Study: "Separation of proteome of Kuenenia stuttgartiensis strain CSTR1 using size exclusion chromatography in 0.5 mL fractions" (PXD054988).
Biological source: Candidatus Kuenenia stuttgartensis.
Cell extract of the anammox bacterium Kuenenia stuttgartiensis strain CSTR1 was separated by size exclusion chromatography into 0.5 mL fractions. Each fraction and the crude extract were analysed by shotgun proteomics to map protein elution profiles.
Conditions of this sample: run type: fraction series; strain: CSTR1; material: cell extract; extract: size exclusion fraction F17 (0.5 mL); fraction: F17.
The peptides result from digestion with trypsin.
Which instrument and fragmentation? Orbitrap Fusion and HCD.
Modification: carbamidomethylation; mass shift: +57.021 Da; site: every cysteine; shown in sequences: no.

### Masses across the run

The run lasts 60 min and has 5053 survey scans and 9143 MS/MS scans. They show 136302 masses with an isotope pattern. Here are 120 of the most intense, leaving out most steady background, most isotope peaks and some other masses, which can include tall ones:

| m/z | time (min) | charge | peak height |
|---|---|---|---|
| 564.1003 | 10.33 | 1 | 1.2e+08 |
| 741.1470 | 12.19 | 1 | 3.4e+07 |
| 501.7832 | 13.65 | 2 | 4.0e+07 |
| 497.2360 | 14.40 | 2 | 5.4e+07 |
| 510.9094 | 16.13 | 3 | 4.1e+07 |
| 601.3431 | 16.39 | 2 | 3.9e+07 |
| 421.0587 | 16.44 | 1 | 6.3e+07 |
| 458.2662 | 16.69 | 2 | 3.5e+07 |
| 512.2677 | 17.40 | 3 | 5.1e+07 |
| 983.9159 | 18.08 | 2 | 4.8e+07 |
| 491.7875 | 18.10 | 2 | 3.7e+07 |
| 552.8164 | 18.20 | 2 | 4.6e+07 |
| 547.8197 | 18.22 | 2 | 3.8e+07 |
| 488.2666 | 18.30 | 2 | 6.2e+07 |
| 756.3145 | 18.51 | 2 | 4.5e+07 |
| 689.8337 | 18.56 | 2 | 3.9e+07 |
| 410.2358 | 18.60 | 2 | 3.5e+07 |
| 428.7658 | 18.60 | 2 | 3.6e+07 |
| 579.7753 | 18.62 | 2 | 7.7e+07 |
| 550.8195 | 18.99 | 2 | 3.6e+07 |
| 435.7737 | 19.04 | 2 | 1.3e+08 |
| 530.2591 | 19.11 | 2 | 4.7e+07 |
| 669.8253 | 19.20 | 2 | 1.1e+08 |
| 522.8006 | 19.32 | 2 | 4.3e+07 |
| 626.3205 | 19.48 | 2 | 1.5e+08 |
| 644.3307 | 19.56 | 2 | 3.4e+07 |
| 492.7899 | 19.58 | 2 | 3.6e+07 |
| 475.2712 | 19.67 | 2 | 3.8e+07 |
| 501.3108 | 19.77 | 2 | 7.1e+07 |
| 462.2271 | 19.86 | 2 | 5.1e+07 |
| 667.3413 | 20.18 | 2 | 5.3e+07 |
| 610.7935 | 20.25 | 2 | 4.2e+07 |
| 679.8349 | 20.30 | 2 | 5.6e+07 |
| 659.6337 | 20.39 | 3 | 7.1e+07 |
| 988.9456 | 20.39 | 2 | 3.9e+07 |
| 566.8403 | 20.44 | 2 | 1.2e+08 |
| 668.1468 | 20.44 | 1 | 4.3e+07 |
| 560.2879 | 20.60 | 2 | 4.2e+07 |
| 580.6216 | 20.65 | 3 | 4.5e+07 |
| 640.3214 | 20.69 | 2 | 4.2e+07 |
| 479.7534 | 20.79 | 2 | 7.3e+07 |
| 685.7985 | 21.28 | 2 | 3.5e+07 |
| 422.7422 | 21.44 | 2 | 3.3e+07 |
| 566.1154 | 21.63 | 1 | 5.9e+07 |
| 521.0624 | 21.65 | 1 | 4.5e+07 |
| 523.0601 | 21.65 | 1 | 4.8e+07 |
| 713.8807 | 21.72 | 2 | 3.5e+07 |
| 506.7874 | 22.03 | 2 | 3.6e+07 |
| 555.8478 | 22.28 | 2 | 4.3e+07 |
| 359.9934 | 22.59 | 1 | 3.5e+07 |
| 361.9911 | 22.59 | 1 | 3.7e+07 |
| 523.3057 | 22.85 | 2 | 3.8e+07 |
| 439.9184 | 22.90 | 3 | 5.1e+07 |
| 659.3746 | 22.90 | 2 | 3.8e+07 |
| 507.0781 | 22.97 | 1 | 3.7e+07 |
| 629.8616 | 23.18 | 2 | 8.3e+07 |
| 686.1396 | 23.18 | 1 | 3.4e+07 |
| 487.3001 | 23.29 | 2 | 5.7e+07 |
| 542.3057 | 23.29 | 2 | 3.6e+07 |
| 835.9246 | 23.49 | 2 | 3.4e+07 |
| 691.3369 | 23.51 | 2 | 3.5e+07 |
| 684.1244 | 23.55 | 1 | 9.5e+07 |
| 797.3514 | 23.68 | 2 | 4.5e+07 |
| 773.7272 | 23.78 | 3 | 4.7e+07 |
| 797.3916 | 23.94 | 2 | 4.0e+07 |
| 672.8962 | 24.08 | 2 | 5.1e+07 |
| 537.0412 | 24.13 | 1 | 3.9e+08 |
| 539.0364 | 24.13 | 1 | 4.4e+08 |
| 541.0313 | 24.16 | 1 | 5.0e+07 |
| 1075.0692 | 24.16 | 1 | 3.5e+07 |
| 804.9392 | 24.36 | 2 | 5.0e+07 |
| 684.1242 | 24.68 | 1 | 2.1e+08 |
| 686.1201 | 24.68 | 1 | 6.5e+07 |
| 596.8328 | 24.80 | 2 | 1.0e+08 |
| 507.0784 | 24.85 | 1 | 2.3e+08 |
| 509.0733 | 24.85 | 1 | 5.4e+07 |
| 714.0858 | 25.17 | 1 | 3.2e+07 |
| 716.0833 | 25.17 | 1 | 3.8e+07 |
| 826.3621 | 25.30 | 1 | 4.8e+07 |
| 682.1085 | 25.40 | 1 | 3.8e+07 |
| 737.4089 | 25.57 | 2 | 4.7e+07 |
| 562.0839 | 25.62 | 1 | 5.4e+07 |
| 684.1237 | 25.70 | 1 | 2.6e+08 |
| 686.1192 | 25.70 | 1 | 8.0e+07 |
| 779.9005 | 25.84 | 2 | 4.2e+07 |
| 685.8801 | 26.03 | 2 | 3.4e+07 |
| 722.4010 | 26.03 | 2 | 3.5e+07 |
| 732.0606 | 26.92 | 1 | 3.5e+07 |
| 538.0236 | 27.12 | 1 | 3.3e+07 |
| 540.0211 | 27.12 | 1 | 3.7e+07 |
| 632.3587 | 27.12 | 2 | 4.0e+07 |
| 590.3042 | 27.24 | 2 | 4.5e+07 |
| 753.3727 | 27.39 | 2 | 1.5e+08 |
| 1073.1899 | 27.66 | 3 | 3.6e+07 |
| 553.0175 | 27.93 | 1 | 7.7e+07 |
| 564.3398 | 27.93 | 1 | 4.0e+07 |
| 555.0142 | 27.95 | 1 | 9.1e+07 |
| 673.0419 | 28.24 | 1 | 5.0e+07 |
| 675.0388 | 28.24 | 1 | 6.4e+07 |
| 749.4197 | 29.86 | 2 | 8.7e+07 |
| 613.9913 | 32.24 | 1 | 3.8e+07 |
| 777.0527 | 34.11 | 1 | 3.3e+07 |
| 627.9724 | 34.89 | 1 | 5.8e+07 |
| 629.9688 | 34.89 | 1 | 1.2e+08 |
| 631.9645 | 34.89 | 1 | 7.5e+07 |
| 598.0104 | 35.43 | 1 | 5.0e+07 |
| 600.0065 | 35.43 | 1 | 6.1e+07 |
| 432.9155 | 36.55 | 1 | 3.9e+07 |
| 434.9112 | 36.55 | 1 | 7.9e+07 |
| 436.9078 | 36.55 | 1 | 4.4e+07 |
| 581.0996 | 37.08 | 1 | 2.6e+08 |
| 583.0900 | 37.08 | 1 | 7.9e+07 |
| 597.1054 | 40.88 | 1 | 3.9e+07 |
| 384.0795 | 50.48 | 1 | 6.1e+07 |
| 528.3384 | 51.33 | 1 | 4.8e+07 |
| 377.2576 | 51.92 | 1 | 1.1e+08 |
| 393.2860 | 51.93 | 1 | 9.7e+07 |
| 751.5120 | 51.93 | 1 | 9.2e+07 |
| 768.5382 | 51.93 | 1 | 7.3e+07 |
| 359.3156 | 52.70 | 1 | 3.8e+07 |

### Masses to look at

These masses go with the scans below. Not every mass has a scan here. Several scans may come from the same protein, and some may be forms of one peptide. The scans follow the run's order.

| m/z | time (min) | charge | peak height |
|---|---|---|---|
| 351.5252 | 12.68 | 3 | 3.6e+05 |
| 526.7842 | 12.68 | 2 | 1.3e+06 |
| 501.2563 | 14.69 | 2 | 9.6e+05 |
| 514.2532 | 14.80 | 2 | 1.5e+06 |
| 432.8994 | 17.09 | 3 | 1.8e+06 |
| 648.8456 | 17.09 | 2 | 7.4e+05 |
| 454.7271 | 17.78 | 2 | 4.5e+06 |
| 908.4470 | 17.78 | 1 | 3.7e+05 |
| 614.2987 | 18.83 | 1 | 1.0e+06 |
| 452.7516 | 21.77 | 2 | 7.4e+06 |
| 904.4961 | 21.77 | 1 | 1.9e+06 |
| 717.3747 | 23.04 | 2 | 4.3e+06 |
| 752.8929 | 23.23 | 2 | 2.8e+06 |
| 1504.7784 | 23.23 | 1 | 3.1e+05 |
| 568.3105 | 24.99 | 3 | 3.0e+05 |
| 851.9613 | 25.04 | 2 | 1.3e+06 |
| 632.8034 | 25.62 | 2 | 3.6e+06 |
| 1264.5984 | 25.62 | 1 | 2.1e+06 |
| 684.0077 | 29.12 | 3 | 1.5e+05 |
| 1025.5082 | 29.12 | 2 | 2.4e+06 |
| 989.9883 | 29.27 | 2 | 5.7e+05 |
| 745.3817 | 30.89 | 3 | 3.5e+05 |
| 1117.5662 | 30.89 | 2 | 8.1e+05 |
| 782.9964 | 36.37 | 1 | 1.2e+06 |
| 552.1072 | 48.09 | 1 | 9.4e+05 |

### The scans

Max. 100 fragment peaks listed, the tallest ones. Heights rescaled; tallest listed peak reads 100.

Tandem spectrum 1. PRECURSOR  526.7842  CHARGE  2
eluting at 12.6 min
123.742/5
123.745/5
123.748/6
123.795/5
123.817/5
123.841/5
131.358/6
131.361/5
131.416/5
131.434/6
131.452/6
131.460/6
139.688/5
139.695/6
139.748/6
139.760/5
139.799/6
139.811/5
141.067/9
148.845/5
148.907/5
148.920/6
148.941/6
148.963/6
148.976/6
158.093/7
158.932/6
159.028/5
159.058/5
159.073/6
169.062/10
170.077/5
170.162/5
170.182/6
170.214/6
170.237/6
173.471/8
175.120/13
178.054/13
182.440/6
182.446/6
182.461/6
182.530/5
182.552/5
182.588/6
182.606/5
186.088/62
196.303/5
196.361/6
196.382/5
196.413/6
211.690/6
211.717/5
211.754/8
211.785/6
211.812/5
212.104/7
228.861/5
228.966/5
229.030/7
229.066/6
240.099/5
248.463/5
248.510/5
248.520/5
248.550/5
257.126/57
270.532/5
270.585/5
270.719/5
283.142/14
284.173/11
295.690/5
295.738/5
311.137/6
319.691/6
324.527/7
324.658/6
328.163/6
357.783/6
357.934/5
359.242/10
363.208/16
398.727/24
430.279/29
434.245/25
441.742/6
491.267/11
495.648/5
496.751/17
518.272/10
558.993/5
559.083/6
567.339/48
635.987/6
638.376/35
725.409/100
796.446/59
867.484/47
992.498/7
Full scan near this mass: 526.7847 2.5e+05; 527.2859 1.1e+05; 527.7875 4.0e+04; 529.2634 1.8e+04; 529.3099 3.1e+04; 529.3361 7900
Peak assignments: 158.093 a2 | 169.062 b2-NH3 | 175.120 y1 | 186.088 b2 | 240.099 b3-NH3 | 257.126 b3 | 284.173 y5(2+) | 311.137 b4-NH3 | 319.691 y6(2+) | 328.163 b4 | 359.242 y3 | 363.208 y7(2+) | 398.727 y8(2+) | 430.279 y4 | 434.245 y9(2+) | 491.267 y10(2+) | 518.272 precursor-NH3(2+) | 567.339 y5 | 638.376 y6 | 725.409 y7 | 796.446 y8 | 867.484 y9
Candidate sequences:
1. ANAASAHAAIR (prob. 0.99)
From: 3-oxoacyl-[acyl-carrier-protein] synthase 2 (fabF, Q1PYH6, Kuenenia stuttgartiensis)

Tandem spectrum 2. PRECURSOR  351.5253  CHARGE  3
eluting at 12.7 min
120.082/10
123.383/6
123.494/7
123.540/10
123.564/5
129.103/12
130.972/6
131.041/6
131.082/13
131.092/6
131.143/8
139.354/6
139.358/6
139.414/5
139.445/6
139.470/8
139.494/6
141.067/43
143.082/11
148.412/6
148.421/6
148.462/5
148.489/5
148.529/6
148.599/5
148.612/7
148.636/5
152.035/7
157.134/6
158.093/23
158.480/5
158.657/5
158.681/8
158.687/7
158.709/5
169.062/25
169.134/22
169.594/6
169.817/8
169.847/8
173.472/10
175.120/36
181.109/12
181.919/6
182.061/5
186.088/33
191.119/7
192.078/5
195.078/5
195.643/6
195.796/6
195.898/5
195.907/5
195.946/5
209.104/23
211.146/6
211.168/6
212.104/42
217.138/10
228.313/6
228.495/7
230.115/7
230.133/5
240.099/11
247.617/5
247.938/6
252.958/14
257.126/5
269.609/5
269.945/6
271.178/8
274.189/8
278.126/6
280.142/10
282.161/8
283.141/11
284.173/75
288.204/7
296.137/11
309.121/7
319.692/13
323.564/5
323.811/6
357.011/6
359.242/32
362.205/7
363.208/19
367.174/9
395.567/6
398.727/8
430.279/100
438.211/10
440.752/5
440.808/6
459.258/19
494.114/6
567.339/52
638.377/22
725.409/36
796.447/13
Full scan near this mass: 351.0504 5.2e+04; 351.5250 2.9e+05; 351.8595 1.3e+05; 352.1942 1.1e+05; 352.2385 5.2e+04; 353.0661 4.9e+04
Same neutral mass as scan 1, at another charge and at about the same time. Shared peaks include scan 1's y5, y5(2+), y6, y6(2+), y7, y7(2+), y8 and y8(2+).
Peak assignments: 143.082 internal-AA | 158.093 a2 | 169.062 b2-NH3 | 175.120 y1 | 181.109 internal-AH-CO | 186.088 b2 | 209.104 internal-AH | 212.104 internal-AAS-H2O | 230.115 internal-AAS | 240.099 b3-NH3 | 257.126 b3 | 271.178 y2-NH3 | 278.126 internal-SAH-H2O | 280.142 internal-AHA | 284.173 y5(2+) | 288.204 y2 | 296.137 internal-SAH | 319.692 y6(2+) | 359.242 y3 | 363.208 y7(2+) | 367.174 internal-ASAH | 398.727 y8(2+) | 430.279 y4 | 567.339 y5 | 638.377 y6 | 725.409 y7 | 796.447 y8
Candidate sequences:
1. ANAASAHAAIR (prob. 0.99)
From: 3-oxoacyl-[acyl-carrier-protein] synthase 2 (fabF, Q1PYH6, Kuenenia stuttgartiensis)

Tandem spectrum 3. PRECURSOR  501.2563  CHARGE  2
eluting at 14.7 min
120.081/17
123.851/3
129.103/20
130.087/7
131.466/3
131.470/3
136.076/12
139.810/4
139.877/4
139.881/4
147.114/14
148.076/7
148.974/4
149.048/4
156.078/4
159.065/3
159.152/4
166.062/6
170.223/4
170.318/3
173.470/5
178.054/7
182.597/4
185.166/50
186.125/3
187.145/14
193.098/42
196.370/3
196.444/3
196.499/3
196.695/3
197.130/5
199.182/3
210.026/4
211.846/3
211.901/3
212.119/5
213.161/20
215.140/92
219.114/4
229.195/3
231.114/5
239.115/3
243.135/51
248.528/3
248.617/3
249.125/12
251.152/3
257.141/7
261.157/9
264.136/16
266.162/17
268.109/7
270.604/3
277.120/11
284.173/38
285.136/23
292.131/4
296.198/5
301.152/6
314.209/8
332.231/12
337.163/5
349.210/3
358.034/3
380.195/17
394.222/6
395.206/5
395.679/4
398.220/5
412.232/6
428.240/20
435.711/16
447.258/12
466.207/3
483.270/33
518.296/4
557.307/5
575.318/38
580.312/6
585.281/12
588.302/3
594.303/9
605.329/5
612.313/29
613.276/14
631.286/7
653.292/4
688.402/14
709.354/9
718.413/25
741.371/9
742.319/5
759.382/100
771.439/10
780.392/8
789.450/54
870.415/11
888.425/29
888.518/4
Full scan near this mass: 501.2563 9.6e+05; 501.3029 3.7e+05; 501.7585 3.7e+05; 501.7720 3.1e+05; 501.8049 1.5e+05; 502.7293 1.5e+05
Peak assignments: 120.081 imm. F | 129.103 y1-H2O | 130.087 y1-NH3 | 147.114 y1 | 215.140 a2 | 243.135 b2 | 266.162 y2-H2O | 284.173 y2 | 337.163 internal-AQH | 380.195 y6(2+) | 394.222 y3-H2O | 395.206 y3-NH3 | 412.232 y3 | 435.711 y7-H2O(2+) | 466.207 internal-EAQH | 483.270 y4 | 594.303 y5-H2O | 612.313 y5 | 741.371 y6-H2O | 759.382 y6 | 870.415 y7-H2O | 888.425 y7
Candidate sequences:
1. LEFEAQHK (prob. 0.99)
From: 3-oxoacyl-[acyl-carrier-protein] synthase 2 (fabF, Q1PYH6, Kuenenia stuttgartiensis)

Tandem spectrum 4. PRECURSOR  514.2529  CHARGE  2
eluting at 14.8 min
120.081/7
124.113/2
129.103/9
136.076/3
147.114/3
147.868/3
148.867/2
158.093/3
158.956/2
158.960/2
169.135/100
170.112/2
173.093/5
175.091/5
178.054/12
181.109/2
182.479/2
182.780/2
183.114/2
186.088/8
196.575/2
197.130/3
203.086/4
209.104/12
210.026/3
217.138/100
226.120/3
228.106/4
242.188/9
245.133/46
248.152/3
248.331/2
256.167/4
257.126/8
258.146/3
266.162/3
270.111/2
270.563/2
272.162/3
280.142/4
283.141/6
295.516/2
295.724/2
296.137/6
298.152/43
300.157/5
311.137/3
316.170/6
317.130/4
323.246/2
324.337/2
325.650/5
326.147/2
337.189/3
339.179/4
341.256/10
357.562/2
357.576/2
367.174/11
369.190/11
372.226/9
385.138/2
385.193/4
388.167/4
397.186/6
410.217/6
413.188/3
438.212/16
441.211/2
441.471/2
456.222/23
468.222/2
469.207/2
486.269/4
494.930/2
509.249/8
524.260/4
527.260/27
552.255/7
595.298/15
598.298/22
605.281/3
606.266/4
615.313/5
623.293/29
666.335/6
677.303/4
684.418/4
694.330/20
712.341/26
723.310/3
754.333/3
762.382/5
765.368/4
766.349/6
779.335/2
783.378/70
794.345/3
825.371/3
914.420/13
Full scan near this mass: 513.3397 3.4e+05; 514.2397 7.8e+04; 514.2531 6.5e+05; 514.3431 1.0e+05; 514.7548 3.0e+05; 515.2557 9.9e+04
Peak assignments: 158.093 internal-AN-CO | 175.091 internal-MA-CO | 181.109 internal-AH-CO | 186.088 internal-AN | 203.086 internal-MA | 209.104 internal-AH | 217.138 a2 | 245.133 b2 | 257.126 internal-ANA | 280.142 y3-H2O | 296.137 internal-SAH | 298.152 y3 | 316.170 b3 | 317.130 internal-MAN | 367.174 internal-ASAH | 369.190 y4 | 388.167 internal-MANA | 413.188 b4-NH3 | 438.212 y5-H2O | 456.222 y5 | 509.249 y6-H2O | 527.260 y6 | 598.298 y7 | 694.330 y8-H2O | 712.341 y8 | 765.368 y9-H2O | 766.349 y9-NH3 | 783.378 y9 | 914.420 y10
Candidate sequences:
1. LMANAASAHAA (prob. 0.99)
From: 3-oxoacyl-[acyl-carrier-protein] synthase 2 (fabF, Q1PYH6, Kuenenia stuttgartiensis)

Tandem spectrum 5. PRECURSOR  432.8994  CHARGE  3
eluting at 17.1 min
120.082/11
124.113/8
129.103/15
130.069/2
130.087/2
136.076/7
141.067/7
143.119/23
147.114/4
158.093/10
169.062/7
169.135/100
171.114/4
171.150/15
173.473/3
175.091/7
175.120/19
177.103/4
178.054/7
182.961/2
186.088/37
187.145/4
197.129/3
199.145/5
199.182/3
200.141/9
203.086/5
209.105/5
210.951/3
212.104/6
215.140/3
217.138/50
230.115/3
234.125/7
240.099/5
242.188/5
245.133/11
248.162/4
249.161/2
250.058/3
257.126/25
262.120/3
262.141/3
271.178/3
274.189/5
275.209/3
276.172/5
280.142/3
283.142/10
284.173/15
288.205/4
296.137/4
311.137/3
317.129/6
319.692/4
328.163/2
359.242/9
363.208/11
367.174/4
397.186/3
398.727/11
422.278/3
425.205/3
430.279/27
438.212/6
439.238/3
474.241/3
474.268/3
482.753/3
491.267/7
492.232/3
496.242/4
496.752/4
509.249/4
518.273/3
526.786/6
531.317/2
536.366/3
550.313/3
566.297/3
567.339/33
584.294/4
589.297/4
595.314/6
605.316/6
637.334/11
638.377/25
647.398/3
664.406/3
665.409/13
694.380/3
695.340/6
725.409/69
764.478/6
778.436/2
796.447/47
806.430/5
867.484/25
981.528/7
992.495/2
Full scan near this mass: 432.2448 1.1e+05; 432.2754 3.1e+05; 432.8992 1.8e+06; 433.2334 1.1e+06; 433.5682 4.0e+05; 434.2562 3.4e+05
Compared with scan 2, the neutral mass is about 244.12 Da heavier. Shared peaks include that scan's y5, y5(2+), y6, y6(2+), y7, y7(2+), y8 and y8(2+).
Peak assignments: 158.093 y1-NH3 | 175.091 internal-MA-CO | 175.120 y1 | 186.088 internal-AN | 203.086 internal-MA | 209.105 internal-AH | 212.104 internal-AAS-H2O | 217.138 a2 | 230.115 internal-AAS | 245.133 b2 | 257.126 internal-ANA | 271.178 y2-NH3 | 280.142 internal-AHA | 284.173 y5(2+) | 288.205 y2 | 296.137 internal-SAH | 317.129 internal-MAN | 319.692 y6(2+) | 328.163 internal-ANAA | 359.242 y3 | 363.208 y7(2+) | 367.174 internal-ASAH | 398.727 y8(2+) | 425.205 b9-H2O(2+) | 430.279 y4 | 482.753 y10-NH3(2+) | 491.267 y10(2+) | 496.242 b11-H2O(2+) | 518.273 y11-NH3(2+) | 526.786 y11(2+) | 550.313 y5-NH3 | 567.339 y5 | 638.377 y6 | 725.409 y7 | 778.436 y8-H2O | 796.447 y8 | 867.484 y9 | 981.528 y10
Candidate sequences:
1. LMANAASAHAAIR (prob. 0.99)
From: 3-oxoacyl-[acyl-carrier-protein] synthase 2 (fabF, Q1PYH6, Kuenenia stuttgartiensis)

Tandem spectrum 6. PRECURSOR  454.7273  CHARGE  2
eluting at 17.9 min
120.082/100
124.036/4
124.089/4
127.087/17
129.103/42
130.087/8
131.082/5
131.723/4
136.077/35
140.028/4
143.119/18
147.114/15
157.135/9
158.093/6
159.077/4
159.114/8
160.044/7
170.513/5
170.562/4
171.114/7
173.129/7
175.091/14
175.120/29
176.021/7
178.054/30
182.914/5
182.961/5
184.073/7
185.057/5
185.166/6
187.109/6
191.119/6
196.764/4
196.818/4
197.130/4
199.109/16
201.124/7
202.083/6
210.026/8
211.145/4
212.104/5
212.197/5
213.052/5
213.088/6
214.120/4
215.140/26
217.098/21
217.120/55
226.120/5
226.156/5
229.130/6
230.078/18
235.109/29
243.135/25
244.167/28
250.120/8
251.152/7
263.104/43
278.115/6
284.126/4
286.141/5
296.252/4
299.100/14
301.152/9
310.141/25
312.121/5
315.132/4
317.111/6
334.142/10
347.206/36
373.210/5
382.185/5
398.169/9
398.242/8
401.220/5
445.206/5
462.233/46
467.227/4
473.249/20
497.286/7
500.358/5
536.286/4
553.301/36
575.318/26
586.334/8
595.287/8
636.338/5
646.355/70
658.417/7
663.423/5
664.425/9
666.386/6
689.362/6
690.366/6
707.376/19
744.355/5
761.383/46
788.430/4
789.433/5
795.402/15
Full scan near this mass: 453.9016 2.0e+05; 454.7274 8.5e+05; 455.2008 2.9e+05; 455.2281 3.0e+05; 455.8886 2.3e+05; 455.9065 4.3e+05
Peak assignments: 120.082 imm. F | 158.093 y1-NH3 | 175.120 y1 | 229.130 y2-NH3 | 235.109 a2 | 263.104 b2 | 334.142 b3 | 347.206 y3 | 445.206 y4-NH3 | 462.233 y4 | 575.318 y5 | 646.355 y6 | 744.355 y7-NH3 | 761.383 y7
Candidate sequences:
1. FDAIDTAR (prob. 0.99)
From: 3-oxoacyl-[acyl-carrier-protein] synthase 2 (fabF, Q1PYH6, Kuenenia stuttgartiensis)

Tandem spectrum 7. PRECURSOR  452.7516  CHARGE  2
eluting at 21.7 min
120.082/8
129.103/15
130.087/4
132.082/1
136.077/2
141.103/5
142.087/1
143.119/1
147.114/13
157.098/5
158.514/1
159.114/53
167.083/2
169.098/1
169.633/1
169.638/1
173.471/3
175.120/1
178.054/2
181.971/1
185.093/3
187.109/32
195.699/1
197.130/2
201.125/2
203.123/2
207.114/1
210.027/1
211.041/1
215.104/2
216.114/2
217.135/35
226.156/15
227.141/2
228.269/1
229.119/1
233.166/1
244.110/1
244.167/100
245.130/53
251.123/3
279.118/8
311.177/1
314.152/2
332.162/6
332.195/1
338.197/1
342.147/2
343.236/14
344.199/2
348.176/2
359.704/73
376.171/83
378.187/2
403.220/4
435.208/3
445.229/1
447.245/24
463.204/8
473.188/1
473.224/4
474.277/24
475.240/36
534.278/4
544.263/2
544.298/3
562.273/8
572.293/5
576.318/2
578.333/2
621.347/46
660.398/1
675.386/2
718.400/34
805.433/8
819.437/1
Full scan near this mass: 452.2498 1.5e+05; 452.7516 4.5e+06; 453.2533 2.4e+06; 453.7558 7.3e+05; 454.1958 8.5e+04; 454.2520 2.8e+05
Peak assignments: 120.082 imm. F | 129.103 y1-H2O | 130.087 y1-NH3 | 147.114 y1 | 157.098 internal-SP-CO | 159.114 a2 | 167.083 internal-SP-H2O | 169.098 b2-H2O | 185.093 internal-SP | 187.109 b2 | 197.130 internal-VP | 217.135 internal-PF-CO | 226.156 y2-H2O | 227.141 y2-NH3 | 244.167 y2 | 245.130 internal-PF | 251.123 internal-FM-CO | 279.118 internal-FM | 311.177 y5(2+) | 314.152 internal-SPF-H2O | 332.162 internal-SPF | 343.236 y3 | 359.704 y6(2+) | 376.171 internal-PFM | 378.187 internal-FMV | 403.220 y7(2+) | 463.204 internal-SPFM | 474.277 y4 | 475.240 internal-PFMV | 534.278 a5 | 544.263 b5-H2O | 562.273 b5 | 572.293 internal-PFMVP | 621.347 y5 | 718.400 y6 | 805.433 y7
Candidate sequences:
1. VSPFMVPK (prob. 0.99)
From: 3-oxoacyl-[acyl-carrier-protein] synthase 2 (fabF, Q1PYH6, Kuenenia stuttgartiensis)

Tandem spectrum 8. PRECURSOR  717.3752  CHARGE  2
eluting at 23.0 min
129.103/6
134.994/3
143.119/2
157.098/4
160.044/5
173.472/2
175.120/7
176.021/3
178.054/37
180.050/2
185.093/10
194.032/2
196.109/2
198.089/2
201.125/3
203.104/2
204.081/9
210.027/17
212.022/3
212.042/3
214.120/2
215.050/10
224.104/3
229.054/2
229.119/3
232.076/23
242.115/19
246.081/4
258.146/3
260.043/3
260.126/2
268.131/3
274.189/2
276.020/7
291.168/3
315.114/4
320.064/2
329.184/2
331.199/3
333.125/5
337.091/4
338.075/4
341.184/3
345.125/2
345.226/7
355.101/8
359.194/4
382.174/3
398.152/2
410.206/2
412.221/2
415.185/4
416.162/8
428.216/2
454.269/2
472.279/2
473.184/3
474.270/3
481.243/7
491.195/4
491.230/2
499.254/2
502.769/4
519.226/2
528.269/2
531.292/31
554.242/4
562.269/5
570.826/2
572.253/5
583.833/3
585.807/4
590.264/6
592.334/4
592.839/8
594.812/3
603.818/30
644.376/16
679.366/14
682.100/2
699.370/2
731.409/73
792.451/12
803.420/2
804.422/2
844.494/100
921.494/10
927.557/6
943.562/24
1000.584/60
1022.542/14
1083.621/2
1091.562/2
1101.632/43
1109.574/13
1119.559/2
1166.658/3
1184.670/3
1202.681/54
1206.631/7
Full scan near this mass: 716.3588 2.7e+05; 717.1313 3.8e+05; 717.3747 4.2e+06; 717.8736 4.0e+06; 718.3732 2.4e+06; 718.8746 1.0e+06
Peak assignments: 129.103 internal-GV-CO | 157.098 internal-GV | 175.120 y1 | 185.093 internal-TT-H2O | 201.125 internal-IS | 203.104 internal-TT | 204.081 a2 | 232.076 b2 | 242.115 internal-TTG-H2O | 258.146 internal-TGV | 260.126 internal-TTG | 274.189 y2 | 315.114 b3-H2O | 333.125 b3 | 345.226 y3 | 359.194 internal-TTGV | 416.162 b4-H2O | 473.184 b5-H2O | 474.270 y4 | 491.195 b5 | 531.292 y5 | 562.269 a6 | 572.253 b6-H2O | 590.264 b6 | 592.839 y12-H2O(2+) | 644.376 y6 | 731.409 y7 | 844.494 y8 | 943.562 y9 | 1000.584 y10 | 1083.621 y11-H2O | 1101.632 y11 | 1184.670 y12-H2O | 1202.681 y12
Candidate sequences:
1. ACTTGVISIGEAVR (prob. 0.99)
From: 3-oxoacyl-[acyl-carrier-protein] synthase 2 (fabF, Q1PYH6, Kuenenia stuttgartiensis)

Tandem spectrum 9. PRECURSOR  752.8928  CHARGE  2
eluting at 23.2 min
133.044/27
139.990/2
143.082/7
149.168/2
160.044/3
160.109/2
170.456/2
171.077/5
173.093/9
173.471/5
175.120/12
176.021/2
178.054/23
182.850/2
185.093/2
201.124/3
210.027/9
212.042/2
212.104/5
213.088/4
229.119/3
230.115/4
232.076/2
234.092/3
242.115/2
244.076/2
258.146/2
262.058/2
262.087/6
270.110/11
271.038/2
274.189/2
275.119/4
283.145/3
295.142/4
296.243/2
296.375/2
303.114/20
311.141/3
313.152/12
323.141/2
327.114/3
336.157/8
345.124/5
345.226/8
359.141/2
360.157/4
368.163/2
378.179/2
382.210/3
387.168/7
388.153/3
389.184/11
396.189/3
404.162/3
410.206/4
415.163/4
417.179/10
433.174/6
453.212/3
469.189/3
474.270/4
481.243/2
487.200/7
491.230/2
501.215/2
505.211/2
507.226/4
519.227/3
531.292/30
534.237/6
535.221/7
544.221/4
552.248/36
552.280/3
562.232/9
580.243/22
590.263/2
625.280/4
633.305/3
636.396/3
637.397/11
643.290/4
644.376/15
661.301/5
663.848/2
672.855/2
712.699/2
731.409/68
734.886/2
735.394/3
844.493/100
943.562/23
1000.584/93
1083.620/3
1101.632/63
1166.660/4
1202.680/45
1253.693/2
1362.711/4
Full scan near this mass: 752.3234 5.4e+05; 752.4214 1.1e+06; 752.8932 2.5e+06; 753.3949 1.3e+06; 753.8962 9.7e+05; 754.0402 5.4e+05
Relative to scan 8, this peptide measures about 71.04 Da heavier. Recurring here: that scan's y5, y6, y7, y8, y9, y10, y11 and y12. Moved by the same mass: scan 8's b2 to 303.114 (b3 here), b3 to 404.162 (b4 here), b5 to 562.232 (b6 here), b6 to 661.301 (b7 here).
Peak assignments: 133.044 imm. C(cam) | 143.082 b2 | 175.120 y1 | 201.124 internal-IS | 232.076 internal-AC | 234.092 internal-CT-CO | 244.076 internal-CT-H2O | 258.146 internal-TGV | 262.087 internal-CT | 274.189 y2 | 275.119 a3 | 303.114 b3 | 345.226 y3 | 404.162 b4 | 474.270 y4 | 487.200 b5-H2O | 505.211 b5 | 531.292 y5 | 534.237 a6 | 544.221 b6-H2O | 562.232 b6 | 633.305 a7 | 643.290 b7-H2O | 644.376 y6 | 661.301 b7 | 672.855 y13-H2O(2+) | 731.409 y7 | 844.493 y8 | 943.562 y9 | 1000.584 y10 | 1083.620 y11-H2O | 1101.632 y11 | 1202.680 y12 | 1362.711 y13
Candidate sequences:
1. AACTTGVISIGEAVR (prob. 0.99)
From: 3-oxoacyl-[acyl-carrier-protein] synthase 2 (fabF, Q1PYH6, Kuenenia stuttgartiensis)

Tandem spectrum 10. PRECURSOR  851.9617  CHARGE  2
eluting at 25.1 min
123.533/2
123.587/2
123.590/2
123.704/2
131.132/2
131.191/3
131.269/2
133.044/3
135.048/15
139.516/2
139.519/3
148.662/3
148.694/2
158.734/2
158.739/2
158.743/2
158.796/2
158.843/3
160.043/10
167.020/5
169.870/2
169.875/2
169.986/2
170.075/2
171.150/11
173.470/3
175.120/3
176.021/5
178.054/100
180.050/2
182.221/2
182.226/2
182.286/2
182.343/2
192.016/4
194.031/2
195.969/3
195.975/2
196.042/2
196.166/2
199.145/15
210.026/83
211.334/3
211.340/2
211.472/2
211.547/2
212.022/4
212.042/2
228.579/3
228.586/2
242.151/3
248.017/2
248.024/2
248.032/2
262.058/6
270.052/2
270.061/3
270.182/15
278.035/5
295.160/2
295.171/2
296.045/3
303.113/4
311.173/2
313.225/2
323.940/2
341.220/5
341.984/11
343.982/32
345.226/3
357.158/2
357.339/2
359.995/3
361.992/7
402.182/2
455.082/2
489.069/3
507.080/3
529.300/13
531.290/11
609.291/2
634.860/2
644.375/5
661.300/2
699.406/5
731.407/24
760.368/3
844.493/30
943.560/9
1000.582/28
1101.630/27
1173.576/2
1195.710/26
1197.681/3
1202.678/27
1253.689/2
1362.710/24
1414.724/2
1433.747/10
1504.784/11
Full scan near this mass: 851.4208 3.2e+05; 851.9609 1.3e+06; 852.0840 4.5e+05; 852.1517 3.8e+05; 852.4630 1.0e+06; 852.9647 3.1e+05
Compared with scan 9, this peptide measures about 198.14 Da heavier. Shared peaks include that scan's y6, y7, y8, y9, y10, y11, y12 and y13. Shifted by that mass: that scan's b2 to 341.220 (b4 here), b6 to 760.368 (b8 here).
Peak assignments: 133.044 imm. C(cam) | 171.150 a2 | 175.120 y1 | 199.145 b2 | 242.151 internal-VAA | 270.182 b3 | 303.113 internal-AAC | 313.225 a4 | 341.220 b4 | 345.226 y3 | 402.182 internal-VAAC | 531.290 y5 | 644.375 y6 | 731.407 y7 | 760.368 b8 | 844.493 y8 | 943.560 y9 | 1000.582 y10 | 1101.630 y11 | 1202.678 y12 | 1362.710 y13 | 1433.747 y14 | 1504.784 y15
Candidate sequences:
1. VVAACTTGVISIGEAVR (prob. 0.99)
From: 3-oxoacyl-[acyl-carrier-protein] synthase 2 (fabF, Q1PYH6, Kuenenia stuttgartiensis)

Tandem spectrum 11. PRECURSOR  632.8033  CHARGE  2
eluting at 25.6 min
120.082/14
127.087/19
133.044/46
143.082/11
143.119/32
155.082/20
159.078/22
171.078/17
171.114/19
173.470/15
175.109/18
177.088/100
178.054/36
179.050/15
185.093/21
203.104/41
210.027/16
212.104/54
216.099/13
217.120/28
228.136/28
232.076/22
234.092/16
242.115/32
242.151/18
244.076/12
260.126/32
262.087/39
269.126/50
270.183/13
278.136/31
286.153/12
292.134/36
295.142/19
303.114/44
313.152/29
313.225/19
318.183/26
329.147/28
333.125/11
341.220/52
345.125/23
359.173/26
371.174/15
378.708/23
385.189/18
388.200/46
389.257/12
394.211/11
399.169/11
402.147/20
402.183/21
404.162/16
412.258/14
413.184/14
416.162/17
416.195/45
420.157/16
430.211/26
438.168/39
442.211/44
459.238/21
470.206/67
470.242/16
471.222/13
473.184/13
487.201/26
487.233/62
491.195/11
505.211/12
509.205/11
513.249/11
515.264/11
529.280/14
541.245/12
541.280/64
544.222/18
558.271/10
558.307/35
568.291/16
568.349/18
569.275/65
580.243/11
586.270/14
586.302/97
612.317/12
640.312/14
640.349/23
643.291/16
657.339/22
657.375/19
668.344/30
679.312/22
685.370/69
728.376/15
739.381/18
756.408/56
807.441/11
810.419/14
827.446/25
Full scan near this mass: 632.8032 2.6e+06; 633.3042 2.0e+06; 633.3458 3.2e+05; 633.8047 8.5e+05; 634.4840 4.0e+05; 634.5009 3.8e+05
Peak assignments: 120.082 imm. F | 127.087 a2 | 133.044 imm. C(cam) | 155.082 b2 | 159.078 y2-H2O | 177.088 y2 | 242.151 internal-VAA | 260.126 y3-H2O | 269.126 b3 | 270.183 internal-AVV | 278.136 y3 | 303.114 internal-AAC | 318.183 internal-FAV | 333.125 internal-ACT | 341.220 internal-AVVA | 359.173 internal-PNF | 388.200 a4 | 399.169 b4-NH3 | 402.183 internal-VAAC | 404.162 internal-AACT | 416.195 b4 | 420.157 y4-H2O | 430.211 internal-PNFA | 438.168 y4 | 459.238 a5 | 470.206 b5-NH3 | 487.233 b5 | 491.195 y5-H2O | 509.205 y5 | 529.280 internal-PNFAV | 558.307 a6 | 568.291 b6-H2O | 569.275 b6-NH3 | 580.243 y6 | 586.302 b6 | 657.375 a7 | 668.344 b7-NH3 | 679.312 y7 | 685.370 b7 | 739.381 b8-NH3 | 756.408 b8 | 810.419 b9-NH3 | 827.446 b9
Candidate sequences:
1. GPNFAVVAACTTG (prob. 0.99)
From: 3-oxoacyl-[acyl-carrier-protein] synthase 2 (fabF, Q1PYH6, Kuenenia stuttgartiensis)

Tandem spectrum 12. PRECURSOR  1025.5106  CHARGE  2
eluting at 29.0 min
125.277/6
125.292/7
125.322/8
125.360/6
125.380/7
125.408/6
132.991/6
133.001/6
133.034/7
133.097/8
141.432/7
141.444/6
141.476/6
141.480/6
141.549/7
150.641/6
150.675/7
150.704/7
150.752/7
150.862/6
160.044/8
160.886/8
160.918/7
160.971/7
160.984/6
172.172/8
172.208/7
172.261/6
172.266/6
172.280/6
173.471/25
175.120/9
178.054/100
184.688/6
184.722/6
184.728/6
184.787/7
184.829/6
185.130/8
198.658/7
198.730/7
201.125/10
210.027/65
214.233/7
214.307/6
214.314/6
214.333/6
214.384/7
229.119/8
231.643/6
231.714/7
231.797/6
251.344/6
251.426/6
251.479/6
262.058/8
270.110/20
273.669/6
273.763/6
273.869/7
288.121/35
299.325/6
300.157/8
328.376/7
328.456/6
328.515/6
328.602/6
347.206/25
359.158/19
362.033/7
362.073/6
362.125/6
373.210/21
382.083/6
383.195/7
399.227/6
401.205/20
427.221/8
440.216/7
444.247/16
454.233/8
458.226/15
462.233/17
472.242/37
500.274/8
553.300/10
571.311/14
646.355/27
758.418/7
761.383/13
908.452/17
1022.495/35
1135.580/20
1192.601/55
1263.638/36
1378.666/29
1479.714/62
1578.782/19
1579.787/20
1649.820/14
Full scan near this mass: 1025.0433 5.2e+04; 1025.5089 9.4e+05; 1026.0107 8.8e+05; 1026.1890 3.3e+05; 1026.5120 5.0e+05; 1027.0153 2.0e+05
Against scan 6, the neutral mass is about 1141.57 Da heavier. Shared peaks include that scan's y1, y3, y4, y6 and y7.
Peak assignments: 175.120 y1 | 185.130 internal-IA | 201.125 internal-VT | 229.119 internal-DI | 270.110 b3-H2O | 288.121 b3 | 300.157 internal-DIA | 347.206 y3 | 373.210 a4 | 383.195 b4-H2O | 399.227 internal-DIAV | 401.205 b4 | 444.247 a5 | 454.233 b5-H2O | 462.233 y4 | 472.242 b5 | 553.300 b6-H2O | 571.311 b6 | 646.355 y6 | 761.383 y7 | 908.452 y8 | 1022.495 y9 | 1135.580 y10 | 1192.601 y11 | 1263.638 y12 | 1378.666 y13 | 1479.714 y14 | 1578.782 y15 | 1579.787 y15 13C | 1649.820 y16
Candidate sequences:
1. ATDIAVTDAGLNFDAIDTAR (prob. 0.99)
From: 3-oxoacyl-[acyl-carrier-protein] synthase 2 (fabF, Q1PYH6, Kuenenia stuttgartiensis)

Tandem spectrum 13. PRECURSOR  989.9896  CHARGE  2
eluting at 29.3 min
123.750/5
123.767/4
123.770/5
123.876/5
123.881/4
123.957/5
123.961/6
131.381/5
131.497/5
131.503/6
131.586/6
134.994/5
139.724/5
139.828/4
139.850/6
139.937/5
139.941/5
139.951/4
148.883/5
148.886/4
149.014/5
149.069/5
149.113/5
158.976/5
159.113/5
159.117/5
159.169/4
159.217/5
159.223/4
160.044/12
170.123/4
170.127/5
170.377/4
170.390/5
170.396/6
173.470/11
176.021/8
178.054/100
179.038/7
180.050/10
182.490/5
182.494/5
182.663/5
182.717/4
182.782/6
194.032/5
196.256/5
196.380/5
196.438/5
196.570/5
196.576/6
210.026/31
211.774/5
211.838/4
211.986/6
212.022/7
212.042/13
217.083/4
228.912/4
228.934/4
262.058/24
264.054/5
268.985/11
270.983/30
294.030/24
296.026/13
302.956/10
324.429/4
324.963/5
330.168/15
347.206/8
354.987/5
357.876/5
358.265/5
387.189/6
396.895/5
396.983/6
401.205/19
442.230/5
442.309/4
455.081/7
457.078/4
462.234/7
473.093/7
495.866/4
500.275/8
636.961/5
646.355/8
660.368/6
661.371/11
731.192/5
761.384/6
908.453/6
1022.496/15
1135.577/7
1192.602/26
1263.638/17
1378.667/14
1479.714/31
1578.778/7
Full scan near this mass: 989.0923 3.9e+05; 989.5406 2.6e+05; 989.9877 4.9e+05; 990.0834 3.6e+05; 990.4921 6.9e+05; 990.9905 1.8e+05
Compared with scan 12, this peptide measures about 71.04 Da lighter. Shared peaks include that scan's y8, y9, y10, y11, y12, y13, y14 and y15. Shifted by that mass: that scan's b3 to 217.083 (b2 here), b4 to 330.168 (b3 here), b5 to 401.205 (b4 here), b6 to 500.275 (b5 here).
Peak assignments: 217.083 b2 | 330.168 b3 | 347.206 y3 | 387.189 internal-AVTD | 401.205 b4 | 462.234 y4 | 500.275 b5 | 646.355 y6 | 761.384 y7 | 908.453 y8 | 1022.496 y9 | 1135.577 y10 | 1192.602 y11 | 1263.638 y12 | 1378.667 y13 | 1479.714 y14 | 1578.778 y15
Candidate sequences:
1. TDIAVTDAGLNFDAIDTAR (prob. 0.99)
From: 3-oxoacyl-[acyl-carrier-protein] synthase 2 (fabF, Q1PYH6, Kuenenia stuttgartiensis)

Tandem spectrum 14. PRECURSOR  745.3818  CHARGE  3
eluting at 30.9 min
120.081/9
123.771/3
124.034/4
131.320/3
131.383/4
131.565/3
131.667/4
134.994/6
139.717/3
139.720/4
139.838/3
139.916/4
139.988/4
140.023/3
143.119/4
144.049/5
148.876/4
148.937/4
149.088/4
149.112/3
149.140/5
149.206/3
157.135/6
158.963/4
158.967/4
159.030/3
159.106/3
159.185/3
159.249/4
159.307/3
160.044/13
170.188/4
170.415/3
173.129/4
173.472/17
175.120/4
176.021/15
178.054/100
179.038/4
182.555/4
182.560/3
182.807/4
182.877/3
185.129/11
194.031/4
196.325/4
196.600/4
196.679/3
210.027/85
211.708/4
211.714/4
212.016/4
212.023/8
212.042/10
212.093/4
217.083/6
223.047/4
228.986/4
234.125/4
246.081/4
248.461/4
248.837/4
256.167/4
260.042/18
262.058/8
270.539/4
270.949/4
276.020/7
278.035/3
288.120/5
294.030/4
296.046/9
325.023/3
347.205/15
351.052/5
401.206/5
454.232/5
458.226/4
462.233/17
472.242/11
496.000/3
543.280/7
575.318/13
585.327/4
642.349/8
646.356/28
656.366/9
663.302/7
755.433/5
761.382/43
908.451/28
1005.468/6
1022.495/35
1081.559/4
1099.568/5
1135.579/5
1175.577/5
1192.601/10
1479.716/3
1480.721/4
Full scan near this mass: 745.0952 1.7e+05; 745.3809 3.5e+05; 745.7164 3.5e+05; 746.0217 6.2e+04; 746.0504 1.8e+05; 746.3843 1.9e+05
Against scan 12, this peptide measures about 184.12 Da heavier. The peaks in common include that scan's y4, y6, y7, y8, y9, y10, y11 and y14. Moved by the same mass: that scan's b3 to 472.242 (b5 here), b4 to 585.327 (b6 here), b5 to 656.366 (b7 here), b6 to 755.433 (b8 here).
Peak assignments: 120.081 imm. F | 157.135 a2 | 175.120 y1 | 185.129 b2 | 256.167 b3 | 288.120 internal-ATD | 347.205 y3 | 401.206 internal-ATDI | 454.232 b5-H2O | 462.233 y4 | 472.242 b5 | 575.318 y5 | 585.327 b6 | 646.356 y6 | 656.366 b7 | 755.433 b8 | 761.382 y7 | 908.451 y8 | 1005.468 y9-NH3 | 1022.495 y9 | 1081.559 b12-H2O | 1099.568 b12 | 1135.579 y10 | 1175.577 y11-NH3 | 1192.601 y11 | 1479.716 y14 | 1480.721 y14 13C
Candidate sequences:
1. IAATDIAVTDAGLNFDAIDTAR (prob. 0.99)
From: 3-oxoacyl-[acyl-carrier-protein] synthase 2 (fabF, Q1PYH6, Kuenenia stuttgartiensis)

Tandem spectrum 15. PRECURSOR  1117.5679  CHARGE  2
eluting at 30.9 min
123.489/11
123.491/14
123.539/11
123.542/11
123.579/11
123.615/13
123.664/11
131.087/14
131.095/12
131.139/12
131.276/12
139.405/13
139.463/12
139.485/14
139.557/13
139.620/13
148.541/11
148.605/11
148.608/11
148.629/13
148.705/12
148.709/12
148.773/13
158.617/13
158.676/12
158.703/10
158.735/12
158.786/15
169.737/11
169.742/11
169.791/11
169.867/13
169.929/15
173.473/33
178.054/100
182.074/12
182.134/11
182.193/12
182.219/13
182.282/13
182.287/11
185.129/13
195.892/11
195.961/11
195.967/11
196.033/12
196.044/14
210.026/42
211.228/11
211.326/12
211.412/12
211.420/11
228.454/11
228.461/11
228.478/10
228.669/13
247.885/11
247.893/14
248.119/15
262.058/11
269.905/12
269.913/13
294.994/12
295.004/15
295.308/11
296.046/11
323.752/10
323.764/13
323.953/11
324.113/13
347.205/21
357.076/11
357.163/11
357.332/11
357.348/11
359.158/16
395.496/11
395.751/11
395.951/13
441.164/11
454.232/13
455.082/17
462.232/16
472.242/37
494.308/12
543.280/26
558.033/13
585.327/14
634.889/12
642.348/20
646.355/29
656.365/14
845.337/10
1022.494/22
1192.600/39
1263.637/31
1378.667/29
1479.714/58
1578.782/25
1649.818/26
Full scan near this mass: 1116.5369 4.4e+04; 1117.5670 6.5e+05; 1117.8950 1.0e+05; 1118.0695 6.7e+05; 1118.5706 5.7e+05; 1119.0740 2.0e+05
The same neutral mass as scan 14, in a different charge state and at about the same time. Shared peaks include that scan's b6, b7, y3, y4, y6, y9, y11 and y14.
Peak assignments: 185.129 b2 | 347.205 y3 | 359.158 internal-AATD | 454.232 b5-H2O | 462.232 y4 | 472.242 b5 | 585.327 b6 | 646.355 y6 | 656.365 b7 | 1022.494 y9 | 1192.600 y11 | 1263.637 y12 | 1378.667 y13 | 1479.714 y14 | 1578.782 y15 | 1649.818 y16
Candidate sequences:
1. IAATDIAVTDAGLNFDAIDTAR (prob. 0.99)
From: 3-oxoacyl-[acyl-carrier-protein] synthase 2 (fabF, Q1PYH6, Kuenenia stuttgartiensis)

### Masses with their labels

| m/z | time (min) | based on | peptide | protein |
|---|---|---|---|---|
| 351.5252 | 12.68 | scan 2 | ANAASAHAAIR | fabF |
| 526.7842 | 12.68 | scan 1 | ANAASAHAAIR | fabF |
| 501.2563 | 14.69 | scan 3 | LEFEAQHK | fabF |
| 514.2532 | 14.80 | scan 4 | LMANAASAHAA | fabF |
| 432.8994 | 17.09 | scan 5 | LMANAASAHAAIR | fabF |
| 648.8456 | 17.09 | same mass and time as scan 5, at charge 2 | LMANAASAHAAIR | fabF |
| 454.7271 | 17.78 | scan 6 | FDAIDTAR | fabF |
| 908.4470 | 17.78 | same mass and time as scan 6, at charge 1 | FDAIDTAR | fabF |
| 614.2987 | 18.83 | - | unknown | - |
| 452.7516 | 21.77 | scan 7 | VSPFMVPK | fabF |
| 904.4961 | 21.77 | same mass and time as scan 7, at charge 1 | VSPFMVPK | fabF |
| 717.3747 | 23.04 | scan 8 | ACTTGVISIGEAVR | fabF |
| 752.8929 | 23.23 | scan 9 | AACTTGVISIGEAVR | fabF |
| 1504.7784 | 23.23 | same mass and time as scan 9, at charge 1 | AACTTGVISIGEAVR | fabF |
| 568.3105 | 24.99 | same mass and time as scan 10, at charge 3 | VVAACTTGVISIGEAVR | fabF |
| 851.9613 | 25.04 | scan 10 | VVAACTTGVISIGEAVR | fabF |
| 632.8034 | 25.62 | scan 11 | GPNFAVVAACTTG | fabF |
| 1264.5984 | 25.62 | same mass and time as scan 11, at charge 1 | GPNFAVVAACTTG | fabF |
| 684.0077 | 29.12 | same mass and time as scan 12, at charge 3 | ATDIAVTDAGLNFDAIDTAR | fabF |
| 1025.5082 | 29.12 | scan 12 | ATDIAVTDAGLNFDAIDTAR | fabF |
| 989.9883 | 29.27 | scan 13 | TDIAVTDAGLNFDAIDTAR | fabF |
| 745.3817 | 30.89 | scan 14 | IAATDIAVTDAGLNFDAIDTAR | fabF |
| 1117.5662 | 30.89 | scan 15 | IAATDIAVTDAGLNFDAIDTAR | fabF |
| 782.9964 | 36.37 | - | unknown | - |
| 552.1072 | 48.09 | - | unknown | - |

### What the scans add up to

- Scans 1, 2, 3, 4, 5, 6, 7, 8, 9, 10, 11, 12, 13, 14 and 15: 13 peptides of 3-oxoacyl-[acyl-carrier-protein] synthase 2 (fabF, Q1PYH6, Kuenenia stuttgartiensis). These scans cover residues 80-101, 114-121, 131-151 and 156-177 of its 414 residues.